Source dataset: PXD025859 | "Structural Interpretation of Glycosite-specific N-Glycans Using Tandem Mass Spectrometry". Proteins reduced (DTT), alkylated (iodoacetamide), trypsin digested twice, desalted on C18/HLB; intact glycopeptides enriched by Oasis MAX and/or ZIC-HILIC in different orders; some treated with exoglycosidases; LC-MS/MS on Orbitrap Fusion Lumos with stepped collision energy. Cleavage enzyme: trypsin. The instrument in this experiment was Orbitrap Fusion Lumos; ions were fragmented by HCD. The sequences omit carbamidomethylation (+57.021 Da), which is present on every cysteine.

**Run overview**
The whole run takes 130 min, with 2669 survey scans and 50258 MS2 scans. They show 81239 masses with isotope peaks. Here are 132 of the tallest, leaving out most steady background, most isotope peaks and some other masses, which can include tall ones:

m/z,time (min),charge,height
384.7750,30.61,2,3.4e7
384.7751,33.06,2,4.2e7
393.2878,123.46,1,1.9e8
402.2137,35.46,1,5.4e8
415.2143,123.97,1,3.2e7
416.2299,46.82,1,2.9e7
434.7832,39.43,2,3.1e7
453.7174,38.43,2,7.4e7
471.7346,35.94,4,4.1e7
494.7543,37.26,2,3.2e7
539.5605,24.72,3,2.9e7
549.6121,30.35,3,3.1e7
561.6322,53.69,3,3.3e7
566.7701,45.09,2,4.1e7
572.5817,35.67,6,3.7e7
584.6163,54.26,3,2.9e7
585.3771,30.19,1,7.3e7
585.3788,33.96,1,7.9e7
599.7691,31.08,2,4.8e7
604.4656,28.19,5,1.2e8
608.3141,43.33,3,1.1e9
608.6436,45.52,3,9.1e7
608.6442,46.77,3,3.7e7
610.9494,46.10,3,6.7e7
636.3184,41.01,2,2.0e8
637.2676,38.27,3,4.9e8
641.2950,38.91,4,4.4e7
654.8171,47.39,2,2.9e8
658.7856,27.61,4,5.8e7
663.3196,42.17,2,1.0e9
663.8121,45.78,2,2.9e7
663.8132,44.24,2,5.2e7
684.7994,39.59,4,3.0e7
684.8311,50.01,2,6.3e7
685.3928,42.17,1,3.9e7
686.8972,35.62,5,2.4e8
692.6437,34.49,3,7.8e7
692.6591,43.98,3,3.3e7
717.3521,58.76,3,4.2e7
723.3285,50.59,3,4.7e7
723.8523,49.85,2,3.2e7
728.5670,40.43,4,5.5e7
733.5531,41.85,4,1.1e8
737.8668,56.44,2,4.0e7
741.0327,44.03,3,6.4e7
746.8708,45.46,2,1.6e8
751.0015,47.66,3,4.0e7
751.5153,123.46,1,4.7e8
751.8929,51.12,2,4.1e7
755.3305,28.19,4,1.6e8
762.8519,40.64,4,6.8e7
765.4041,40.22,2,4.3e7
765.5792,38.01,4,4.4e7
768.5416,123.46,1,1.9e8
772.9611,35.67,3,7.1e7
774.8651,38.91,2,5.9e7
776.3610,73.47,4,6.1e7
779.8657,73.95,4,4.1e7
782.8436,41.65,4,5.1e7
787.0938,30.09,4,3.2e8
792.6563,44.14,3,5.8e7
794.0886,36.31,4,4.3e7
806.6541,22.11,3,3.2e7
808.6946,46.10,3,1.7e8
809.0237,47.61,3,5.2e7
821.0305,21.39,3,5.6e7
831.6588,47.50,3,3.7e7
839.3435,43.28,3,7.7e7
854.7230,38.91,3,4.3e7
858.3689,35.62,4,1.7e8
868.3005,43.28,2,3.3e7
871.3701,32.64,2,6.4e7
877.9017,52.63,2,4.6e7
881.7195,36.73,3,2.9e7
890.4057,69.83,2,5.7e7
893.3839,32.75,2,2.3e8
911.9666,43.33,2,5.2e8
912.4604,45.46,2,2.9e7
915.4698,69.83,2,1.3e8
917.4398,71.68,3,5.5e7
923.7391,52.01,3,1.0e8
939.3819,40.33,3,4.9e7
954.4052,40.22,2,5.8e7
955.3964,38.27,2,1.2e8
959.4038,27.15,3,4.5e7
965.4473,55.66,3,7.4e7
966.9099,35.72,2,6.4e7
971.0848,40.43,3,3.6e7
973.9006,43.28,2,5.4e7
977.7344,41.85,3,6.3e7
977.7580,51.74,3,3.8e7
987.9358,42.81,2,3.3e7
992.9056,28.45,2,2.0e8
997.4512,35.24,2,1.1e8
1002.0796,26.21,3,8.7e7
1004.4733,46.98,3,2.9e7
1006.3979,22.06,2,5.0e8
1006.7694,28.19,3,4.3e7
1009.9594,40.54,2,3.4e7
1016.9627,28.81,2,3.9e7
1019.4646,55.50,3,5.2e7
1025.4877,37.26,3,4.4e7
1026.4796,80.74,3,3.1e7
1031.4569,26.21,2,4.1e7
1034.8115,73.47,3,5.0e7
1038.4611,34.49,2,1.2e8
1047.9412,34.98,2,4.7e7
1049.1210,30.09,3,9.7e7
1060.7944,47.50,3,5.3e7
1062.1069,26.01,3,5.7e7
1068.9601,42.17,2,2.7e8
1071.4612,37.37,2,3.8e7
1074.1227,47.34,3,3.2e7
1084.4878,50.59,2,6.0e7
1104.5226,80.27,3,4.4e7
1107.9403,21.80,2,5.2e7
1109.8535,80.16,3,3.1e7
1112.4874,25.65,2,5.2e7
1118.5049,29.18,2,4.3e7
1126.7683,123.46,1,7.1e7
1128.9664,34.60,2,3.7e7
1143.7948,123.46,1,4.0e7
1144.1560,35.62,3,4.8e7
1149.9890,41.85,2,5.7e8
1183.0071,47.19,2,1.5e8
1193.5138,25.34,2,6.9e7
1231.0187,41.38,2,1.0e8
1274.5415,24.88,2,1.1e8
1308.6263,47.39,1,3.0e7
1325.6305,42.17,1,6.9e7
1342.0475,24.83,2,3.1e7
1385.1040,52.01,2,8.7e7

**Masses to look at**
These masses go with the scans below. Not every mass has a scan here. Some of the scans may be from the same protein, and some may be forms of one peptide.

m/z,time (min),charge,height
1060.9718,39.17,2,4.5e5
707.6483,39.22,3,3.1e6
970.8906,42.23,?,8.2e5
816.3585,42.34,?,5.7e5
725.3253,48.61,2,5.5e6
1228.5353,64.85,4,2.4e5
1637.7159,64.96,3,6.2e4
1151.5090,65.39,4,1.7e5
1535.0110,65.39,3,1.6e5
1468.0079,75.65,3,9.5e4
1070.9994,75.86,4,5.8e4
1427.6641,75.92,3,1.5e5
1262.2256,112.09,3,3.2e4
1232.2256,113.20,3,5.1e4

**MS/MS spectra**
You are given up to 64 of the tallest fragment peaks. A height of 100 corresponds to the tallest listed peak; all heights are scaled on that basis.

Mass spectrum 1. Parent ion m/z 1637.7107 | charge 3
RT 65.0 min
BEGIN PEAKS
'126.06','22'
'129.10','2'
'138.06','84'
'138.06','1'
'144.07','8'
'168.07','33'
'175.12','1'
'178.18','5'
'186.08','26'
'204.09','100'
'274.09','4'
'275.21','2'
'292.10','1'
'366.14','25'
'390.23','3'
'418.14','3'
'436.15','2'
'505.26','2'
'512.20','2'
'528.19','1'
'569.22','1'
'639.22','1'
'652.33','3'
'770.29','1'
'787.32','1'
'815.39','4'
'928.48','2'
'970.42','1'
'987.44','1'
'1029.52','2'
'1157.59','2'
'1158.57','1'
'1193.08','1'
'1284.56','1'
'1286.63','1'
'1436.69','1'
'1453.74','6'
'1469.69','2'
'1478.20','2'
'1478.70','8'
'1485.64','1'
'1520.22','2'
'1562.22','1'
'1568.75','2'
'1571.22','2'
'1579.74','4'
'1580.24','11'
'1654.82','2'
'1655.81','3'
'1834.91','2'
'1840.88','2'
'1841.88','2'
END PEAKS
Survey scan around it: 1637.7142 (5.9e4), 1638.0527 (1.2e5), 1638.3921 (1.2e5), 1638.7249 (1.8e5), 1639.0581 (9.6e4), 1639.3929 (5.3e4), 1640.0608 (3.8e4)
Match: VDQNDNTSLQWSNPAQQTLYFDDKK carrying about 1956 Da of N-glycan of unsettled composition, 0.90
Interpreted peaks:
y1-18 129.10
oxonium HexNAc fragment 138.06
oxonium HexNAc fragment 144.07
oxonium HexNAc-2H2O 168.07
oxonium HexNAc-H2O 186.08
oxonium HexNAc 204.09
y2 275.21
oxonium HexHexNAc 366.14
y3 390.23
y4 505.26
oxonium HexHexNAcFuc 512.20
oxonium Hex2HexNAc 528.19
y5 652.33
b7-17 770.29
b7 787.32
y6 815.39
y7 928.48
b9-17 970.42
b9 987.44
y8 1029.52
y9 1157.59
b11-17 1284.56
y12-17 1436.69
y12 1453.74
Y0^2 1478.20
b13-17 1485.64
Y1^2 1579.74
Y1^2 M+1 1580.24
y14 1654.82
y14 M+1 1655.81
y15 1840.88
y15 M+1 1841.88

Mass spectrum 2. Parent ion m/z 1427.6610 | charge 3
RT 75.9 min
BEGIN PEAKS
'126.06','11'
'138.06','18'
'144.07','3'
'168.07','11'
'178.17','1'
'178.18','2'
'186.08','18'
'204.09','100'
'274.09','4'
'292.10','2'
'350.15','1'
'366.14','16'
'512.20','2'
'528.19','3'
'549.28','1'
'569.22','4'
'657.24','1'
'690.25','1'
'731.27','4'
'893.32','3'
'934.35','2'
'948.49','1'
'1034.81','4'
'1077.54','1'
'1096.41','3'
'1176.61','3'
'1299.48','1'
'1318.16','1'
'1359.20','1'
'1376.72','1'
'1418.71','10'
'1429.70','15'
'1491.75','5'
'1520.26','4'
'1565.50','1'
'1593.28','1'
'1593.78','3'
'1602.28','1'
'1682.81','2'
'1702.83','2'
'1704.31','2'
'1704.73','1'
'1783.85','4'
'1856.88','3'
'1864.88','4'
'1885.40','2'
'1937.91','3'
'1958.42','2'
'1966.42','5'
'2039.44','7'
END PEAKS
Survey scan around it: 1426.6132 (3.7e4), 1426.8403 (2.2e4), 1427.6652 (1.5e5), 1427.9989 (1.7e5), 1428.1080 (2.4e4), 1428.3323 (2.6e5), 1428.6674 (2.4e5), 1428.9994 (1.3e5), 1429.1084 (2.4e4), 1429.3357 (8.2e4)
Match: GSQGQFPLTQNVTVVEGGTAILTCR, glycosylated (about 1648 Da of glycan, composition uncertain), 0.90
Interpreted peaks:
oxonium HexNAc fragment 138.06
oxonium HexNAc fragment 144.07
oxonium HexNAc-2H2O 168.07
oxonium HexNAc-H2O 186.08
oxonium HexNAc 204.09
oxonium HexHexNAc 366.14
oxonium HexHexNAcFuc 512.20
oxonium Hex2HexNAc 528.19
y4 549.28
y9 948.49
y10 1077.54
y11 1176.61
y13 1376.72
Y1^2 1418.71
Y1+Fuc^2 1491.75
Y2^2 1520.26
Y2+Fuc^2 1593.28
Y2+Fuc^2 M+1 1593.78

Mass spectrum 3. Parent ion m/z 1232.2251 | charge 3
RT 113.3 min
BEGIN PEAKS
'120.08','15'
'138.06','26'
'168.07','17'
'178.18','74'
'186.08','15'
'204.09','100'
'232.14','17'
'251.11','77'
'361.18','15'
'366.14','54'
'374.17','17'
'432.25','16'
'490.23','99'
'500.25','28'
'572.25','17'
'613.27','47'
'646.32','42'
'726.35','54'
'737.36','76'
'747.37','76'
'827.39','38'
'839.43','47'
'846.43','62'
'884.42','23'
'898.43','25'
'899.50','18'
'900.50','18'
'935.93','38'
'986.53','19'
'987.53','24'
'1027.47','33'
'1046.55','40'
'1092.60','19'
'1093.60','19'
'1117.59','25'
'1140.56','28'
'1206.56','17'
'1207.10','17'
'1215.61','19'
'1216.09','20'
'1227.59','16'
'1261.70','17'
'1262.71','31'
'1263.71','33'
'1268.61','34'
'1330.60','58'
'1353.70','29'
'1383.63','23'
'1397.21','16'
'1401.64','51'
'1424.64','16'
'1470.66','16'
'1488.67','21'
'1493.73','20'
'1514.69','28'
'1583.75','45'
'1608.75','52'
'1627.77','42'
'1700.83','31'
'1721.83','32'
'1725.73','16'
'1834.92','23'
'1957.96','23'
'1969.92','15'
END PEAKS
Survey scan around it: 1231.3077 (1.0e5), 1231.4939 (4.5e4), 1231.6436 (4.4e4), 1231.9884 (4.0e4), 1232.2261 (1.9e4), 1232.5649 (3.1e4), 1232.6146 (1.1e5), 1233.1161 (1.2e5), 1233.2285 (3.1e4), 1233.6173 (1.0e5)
Match: no peptide assigned

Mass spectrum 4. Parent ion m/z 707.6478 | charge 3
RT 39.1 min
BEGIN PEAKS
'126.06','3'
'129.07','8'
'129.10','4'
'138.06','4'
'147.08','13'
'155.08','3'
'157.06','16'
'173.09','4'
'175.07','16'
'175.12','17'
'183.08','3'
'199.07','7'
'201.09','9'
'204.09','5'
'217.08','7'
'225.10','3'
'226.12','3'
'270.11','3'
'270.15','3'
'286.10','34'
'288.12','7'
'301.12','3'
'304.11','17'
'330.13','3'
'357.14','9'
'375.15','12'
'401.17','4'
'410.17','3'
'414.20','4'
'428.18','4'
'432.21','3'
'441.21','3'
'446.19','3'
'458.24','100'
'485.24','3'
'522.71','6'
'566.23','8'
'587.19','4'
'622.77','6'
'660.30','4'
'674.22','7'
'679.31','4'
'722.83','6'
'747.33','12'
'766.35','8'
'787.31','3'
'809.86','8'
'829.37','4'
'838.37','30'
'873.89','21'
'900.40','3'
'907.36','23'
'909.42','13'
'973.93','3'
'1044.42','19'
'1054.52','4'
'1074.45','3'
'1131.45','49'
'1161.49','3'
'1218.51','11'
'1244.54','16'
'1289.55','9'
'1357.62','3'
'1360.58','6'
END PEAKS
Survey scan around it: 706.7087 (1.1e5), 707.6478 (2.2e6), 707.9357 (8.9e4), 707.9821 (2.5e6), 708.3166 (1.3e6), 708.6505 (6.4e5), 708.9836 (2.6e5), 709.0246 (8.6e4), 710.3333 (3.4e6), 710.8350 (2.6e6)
Match: SSEAAGSSSLISHCSSDPADR, 0.99
Interpreted peaks:
int(AG) 129.07
a2 147.08
b2-18 157.06
int(EA-28) 173.09
b2 175.07
y1 175.12
int(EA-18) 183.08
int(SE-18) 199.07
int(EA) 201.09
int(SE) 217.08
int(SH) 225.10
int(SEA-18) 270.11
b3-18 286.10
int(SEA) 288.12
b3 304.11
b4-18 357.14
b4 375.15
b5-18 428.18
y4-17 441.21
b5 446.19
y4 458.24
y9^2 522.71
y10^2 566.23
y11^2 622.77
y6 660.30
y12^2 679.31
y13^2 722.83
y7 747.33
y14^2 766.35
y15^2 809.86
y16-18^2 829.37
y16^2 838.37
y17^2 873.89
y18-18^2 900.40
y8 907.36
y18^2 909.42
y19^2 973.93
y9 1044.42
y10 1131.45
y11 1244.54
y12 1357.62

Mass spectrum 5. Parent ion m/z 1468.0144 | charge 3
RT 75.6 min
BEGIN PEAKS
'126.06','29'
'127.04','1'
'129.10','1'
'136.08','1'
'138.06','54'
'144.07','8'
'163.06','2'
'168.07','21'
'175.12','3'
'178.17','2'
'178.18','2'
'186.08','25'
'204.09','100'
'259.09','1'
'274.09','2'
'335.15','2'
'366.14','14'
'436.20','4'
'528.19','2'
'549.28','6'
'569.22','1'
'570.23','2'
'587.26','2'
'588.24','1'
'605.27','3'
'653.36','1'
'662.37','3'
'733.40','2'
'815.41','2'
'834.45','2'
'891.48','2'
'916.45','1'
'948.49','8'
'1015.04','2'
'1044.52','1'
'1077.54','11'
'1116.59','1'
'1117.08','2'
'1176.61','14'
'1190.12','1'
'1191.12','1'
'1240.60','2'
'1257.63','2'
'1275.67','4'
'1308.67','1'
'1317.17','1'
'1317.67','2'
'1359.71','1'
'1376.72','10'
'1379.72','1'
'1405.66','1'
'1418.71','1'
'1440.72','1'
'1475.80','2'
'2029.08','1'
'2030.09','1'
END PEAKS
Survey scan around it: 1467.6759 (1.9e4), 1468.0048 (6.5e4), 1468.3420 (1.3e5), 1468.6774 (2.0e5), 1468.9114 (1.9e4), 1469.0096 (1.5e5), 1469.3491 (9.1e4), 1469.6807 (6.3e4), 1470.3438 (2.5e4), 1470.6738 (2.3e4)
Match: GSQGQFPLTQNVTVVEGGTAILTCR, glycosylated (about 1769 Da of glycan, composition uncertain), 0.90
Interpreted peaks:
oxonium HexNAc fragment 138.06
oxonium HexNAc fragment 144.07
oxonium HexNAc-2H2O 168.07
y1 175.12
oxonium HexNAc-H2O 186.08
oxonium HexNAc 204.09
y2 335.15
oxonium HexHexNAc 366.14
y3 436.20
oxonium Hex2HexNAc 528.19
y4 549.28
b6-18 587.26
b6-17 588.24
b6 605.27
int(PLTQNV) 653.36
y5 662.37
y6 733.40
b8 815.41
y7 834.45
y8 891.48
b9 916.45
y9 948.49
y19^2 1015.04
b10 1044.52
y10 1077.54
y11 1176.61
b12-17 1240.60
b12 1257.63
y12 1275.67
Y0^2 1317.17
Y0^2 M+1 1317.67
y13-17 1359.71
y13 1376.72
Y1^2 1418.71
b14-17 1440.72
y14 1475.80
y19 2029.08
y19 M+1 2030.09

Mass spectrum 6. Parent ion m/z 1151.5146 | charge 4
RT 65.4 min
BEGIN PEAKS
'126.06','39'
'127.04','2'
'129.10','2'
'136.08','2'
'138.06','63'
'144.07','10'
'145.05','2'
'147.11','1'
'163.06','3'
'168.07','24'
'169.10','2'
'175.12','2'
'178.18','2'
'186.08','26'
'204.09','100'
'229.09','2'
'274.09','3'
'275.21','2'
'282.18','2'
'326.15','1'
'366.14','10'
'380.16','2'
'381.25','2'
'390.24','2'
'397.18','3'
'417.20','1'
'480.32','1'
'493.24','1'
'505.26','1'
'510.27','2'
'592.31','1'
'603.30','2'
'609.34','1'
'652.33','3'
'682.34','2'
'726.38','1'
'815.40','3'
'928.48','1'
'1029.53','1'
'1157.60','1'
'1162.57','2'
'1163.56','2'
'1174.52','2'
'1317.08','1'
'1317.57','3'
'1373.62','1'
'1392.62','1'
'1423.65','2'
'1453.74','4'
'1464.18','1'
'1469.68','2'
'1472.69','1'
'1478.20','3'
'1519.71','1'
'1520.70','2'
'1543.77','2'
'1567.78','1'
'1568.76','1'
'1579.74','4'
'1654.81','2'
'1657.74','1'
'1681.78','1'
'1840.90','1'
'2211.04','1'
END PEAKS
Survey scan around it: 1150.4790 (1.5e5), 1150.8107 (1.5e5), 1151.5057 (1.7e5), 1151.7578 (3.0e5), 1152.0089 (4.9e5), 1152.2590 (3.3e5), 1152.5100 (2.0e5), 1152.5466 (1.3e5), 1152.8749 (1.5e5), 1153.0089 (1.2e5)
Match: VDQNDNTSLQWSNPAQQTLYFDDKK, glycosylated (about 1648 Da of glycan, composition uncertain), 0.90
Interpreted peaks:
y1-18 129.10
immonium Y 136.08
oxonium HexNAc fragment 138.06
oxonium HexNAc fragment 144.07
y1 147.11
oxonium HexNAc-2H2O 168.07
int(PA) 169.10
oxonium HexNAc-H2O 186.08
oxonium HexNAc 204.09
y2 275.21
oxonium HexHexNAc 366.14
y3 390.24
y4 505.26
y5 652.33
y6 815.40
y7 928.48
y8 1029.53
y9 1157.60
y12 1453.74
Y0^2 1478.20
y13 1567.78
Y1^2 1579.74
y14 1654.81
y15 1840.90

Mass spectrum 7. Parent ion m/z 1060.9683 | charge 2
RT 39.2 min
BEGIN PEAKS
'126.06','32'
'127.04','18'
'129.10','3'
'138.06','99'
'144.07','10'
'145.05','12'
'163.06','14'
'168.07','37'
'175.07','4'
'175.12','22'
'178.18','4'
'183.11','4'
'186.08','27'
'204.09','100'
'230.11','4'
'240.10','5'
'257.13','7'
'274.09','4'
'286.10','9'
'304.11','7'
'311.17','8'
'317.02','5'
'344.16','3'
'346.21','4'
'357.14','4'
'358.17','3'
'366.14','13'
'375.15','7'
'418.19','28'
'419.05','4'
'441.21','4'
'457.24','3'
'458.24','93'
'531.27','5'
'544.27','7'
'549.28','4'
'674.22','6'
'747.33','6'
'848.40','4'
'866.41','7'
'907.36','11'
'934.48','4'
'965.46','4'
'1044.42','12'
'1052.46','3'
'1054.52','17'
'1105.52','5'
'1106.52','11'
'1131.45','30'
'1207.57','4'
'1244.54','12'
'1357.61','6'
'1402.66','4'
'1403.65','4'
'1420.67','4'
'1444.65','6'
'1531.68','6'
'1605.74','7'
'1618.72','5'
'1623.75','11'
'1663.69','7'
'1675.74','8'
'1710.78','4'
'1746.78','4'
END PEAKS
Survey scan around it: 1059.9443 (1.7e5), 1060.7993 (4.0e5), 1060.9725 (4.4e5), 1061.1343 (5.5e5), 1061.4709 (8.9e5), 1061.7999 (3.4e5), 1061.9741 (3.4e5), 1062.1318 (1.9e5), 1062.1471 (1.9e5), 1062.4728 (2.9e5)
The same neutral mass as scan 4, in a different charge state and at about the same time. Shared peaks include that scan's y1, y4, y7, y8, y9, y10, y11 and y12.
Match: SSEAAGSSSLISHCSSDPADR, 0.99
Interpreted peaks:
b2 175.07
y1 175.12
b3-18 286.10
b3 304.11
y3-17 344.16
b4-18 357.14
b4 375.15
y4-17 441.21
y4 458.24
y7 747.33
y8 907.36
y9 1044.42
parent-17^2 1052.46
y10 1131.45
y11 1244.54
y12 1357.61
y13 1444.65
y14 1531.68
y15 1618.72
b17 1663.69
y16 1675.74
y17 1746.78

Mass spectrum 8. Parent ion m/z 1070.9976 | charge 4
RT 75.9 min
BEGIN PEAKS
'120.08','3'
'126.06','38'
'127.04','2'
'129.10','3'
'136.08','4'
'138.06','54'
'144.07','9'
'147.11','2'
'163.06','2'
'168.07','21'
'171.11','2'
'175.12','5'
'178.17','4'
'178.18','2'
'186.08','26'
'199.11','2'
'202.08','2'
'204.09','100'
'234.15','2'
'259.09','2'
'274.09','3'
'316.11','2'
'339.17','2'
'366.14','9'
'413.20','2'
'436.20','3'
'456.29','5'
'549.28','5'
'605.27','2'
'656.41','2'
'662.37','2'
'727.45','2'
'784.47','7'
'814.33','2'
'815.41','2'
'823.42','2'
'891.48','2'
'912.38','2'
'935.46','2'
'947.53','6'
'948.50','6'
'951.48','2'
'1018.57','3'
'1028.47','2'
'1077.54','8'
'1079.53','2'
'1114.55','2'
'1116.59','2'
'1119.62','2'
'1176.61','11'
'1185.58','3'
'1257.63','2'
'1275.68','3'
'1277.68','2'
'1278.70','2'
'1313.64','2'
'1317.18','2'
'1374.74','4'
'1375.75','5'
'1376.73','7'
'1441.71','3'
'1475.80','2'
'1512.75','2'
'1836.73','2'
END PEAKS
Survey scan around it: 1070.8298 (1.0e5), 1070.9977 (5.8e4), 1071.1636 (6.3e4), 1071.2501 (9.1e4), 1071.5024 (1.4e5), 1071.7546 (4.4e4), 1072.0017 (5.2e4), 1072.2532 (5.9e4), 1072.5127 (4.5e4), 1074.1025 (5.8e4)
Match: no peptide assigned

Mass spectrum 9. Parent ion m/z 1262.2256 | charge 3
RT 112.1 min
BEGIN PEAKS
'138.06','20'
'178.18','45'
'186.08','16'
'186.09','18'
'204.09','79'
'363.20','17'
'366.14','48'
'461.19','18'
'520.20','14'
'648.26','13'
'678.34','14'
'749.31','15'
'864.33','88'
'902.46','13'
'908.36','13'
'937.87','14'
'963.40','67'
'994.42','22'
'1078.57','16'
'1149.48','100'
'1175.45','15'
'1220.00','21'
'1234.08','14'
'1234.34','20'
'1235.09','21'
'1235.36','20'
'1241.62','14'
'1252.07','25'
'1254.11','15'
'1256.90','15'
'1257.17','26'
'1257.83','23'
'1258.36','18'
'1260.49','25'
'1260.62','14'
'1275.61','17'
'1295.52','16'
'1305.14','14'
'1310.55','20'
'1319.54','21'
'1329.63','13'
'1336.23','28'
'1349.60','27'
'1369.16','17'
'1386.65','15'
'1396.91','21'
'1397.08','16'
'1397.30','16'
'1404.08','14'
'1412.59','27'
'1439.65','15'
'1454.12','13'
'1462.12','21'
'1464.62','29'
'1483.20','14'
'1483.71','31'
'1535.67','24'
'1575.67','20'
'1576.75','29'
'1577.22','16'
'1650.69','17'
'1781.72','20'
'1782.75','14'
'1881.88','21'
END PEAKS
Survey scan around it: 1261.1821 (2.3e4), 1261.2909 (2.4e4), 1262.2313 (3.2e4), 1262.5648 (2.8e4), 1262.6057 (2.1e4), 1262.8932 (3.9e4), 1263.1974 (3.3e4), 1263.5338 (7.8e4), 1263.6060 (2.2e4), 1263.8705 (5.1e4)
Match: TGHCDTFNNQPLCSENFLIAAVEAWGFQDPDTE picked at isotope +1, 0.55
Interpreted peaks:
y4 461.19
y8 908.36
b10 1175.45
y13 1464.62
y14 1535.67

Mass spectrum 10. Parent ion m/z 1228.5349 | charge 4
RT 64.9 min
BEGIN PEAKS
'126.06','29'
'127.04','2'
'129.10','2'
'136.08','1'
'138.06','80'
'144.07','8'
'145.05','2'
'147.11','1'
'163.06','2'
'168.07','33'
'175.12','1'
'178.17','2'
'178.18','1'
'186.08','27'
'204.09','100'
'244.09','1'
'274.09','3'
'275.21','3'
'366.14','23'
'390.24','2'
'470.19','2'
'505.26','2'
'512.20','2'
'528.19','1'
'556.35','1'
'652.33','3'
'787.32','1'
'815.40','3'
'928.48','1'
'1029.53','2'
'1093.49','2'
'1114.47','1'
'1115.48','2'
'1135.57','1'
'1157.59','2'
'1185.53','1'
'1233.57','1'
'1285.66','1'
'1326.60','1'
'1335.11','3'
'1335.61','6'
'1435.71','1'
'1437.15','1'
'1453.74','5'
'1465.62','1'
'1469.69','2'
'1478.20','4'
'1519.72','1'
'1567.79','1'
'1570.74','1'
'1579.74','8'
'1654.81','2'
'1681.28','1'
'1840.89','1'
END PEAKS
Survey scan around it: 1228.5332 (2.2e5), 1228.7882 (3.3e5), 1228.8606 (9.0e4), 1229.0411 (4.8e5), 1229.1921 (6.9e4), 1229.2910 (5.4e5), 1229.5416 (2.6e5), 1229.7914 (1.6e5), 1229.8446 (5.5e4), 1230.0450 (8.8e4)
Match: VDQNDNTSLQWSNPAQQTLYFDDKK, glycosylated (about 1956 Da of glycan, composition uncertain), 0.90
Interpreted peaks:
y1-18 129.10
immonium Y 136.08
oxonium HexNAc fragment 138.06
oxonium HexNAc fragment 144.07
y1 147.11
oxonium HexNAc-2H2O 168.07
oxonium HexNAc-H2O 186.08
oxonium HexNAc 204.09
int(DQ) 244.09
y2 275.21
oxonium HexHexNAc 366.14
y3 390.24
y4 505.26
oxonium HexHexNAcFuc 512.20
oxonium Hex2HexNAc 528.19
y5 652.33
b7 787.32
y6 815.40
y7 928.48
y8 1029.53
y9 1157.59
y12 1453.74
Y0^2 1478.20
y13 1567.79
Y1^2 1579.74
y14 1654.81
Y2^2 1681.28
y15 1840.89

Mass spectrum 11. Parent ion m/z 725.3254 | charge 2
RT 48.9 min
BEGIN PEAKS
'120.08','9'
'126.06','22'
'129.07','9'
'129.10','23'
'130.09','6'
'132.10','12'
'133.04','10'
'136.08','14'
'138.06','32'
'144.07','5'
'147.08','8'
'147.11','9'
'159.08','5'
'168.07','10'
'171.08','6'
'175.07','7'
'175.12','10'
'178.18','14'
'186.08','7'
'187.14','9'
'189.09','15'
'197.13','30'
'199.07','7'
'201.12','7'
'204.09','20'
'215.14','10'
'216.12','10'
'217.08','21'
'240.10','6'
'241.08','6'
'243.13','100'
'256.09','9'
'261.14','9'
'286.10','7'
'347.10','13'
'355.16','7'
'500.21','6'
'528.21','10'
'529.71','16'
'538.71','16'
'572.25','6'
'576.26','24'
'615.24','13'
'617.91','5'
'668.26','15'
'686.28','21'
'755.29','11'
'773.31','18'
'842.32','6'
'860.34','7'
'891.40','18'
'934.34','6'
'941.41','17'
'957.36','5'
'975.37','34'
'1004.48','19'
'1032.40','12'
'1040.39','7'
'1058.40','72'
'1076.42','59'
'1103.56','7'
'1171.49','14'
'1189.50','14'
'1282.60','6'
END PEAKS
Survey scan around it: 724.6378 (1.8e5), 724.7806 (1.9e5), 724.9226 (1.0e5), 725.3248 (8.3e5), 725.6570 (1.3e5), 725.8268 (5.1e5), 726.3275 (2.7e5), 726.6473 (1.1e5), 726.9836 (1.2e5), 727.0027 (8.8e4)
Match: SSESHSASSDTIEL, 0.99
Interpreted peaks:
y1 132.10
a2 147.08
int(SA) 159.08
b2 175.07
int(TI-28) 187.14
int(SE-28) 189.09
int(TI-18) 197.13
int(SE-18) 199.07
int(TI) 215.14
int(SE) 217.08
y2-18 243.13
y2 261.14
b3-18 286.10
a5 500.21
b5 528.21
b11-18^2 529.71
b11^2 538.71
b6 615.24
b7-18 668.26
b7 686.28
b8-18 755.29
b8 773.31
b9-18 842.32
b9 860.34
b10-18 957.36
b10 975.37
b11-18 1058.40
b11 1076.42
b12-18 1171.49
b12 1189.50

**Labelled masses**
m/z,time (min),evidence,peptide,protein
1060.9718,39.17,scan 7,SSEAAGSSSLISHCSSDPADR,Tbc1d24
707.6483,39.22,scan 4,SSEAAGSSSLISHCSSDPADR,Tbc1d24
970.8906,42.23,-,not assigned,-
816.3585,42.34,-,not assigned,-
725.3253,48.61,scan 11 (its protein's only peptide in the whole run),SSESHSASSDTIEL,Prrt3 (rests on one peptide)
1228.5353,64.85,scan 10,"VDQNDNTSLQWSNPAQQTLYFDDKK, glycosylated (about 1956 Da of glycan, composition uncertain)",Cadm2
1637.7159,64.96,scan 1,"VDQNDNTSLQWSNPAQQTLYFDDKK with an N-glycan of about 1956 Da, composition not settled",Cadm2
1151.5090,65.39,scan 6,"VDQNDNTSLQWSNPAQQTLYFDDKK with an N-glycan of about 1648 Da, composition not settled",Cadm2
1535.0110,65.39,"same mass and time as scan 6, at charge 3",VDQNDNTSLQWSNPAQQTLYFDDKK carrying about 1648 Da of N-glycan of unsettled composition,Cadm2
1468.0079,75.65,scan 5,GSQGQFPLTQNVTVVEGGTAILTCR plus an N-glycan near 1769 Da; its composition is open,Cadm2
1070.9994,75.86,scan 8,not assigned,-
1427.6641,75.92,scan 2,"GSQGQFPLTQNVTVVEGGTAILTCR with an N-glycan of about 1648 Da, composition not settled",Cadm2
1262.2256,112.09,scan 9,TGHCDTFNNQPLCSENFLIAAVEAWGFQDPDTE picked at isotope +1 (uncertain),"Tbc1d24, if the peptide is right"
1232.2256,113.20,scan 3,not assigned,-

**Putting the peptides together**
- Scans 1, 2, 5, 6 and 10: 2 peptides of Cell adhesion molecule 2 (Cadm2, Q8BLQ9). These scans cover residues 21-70 of its 435 residues.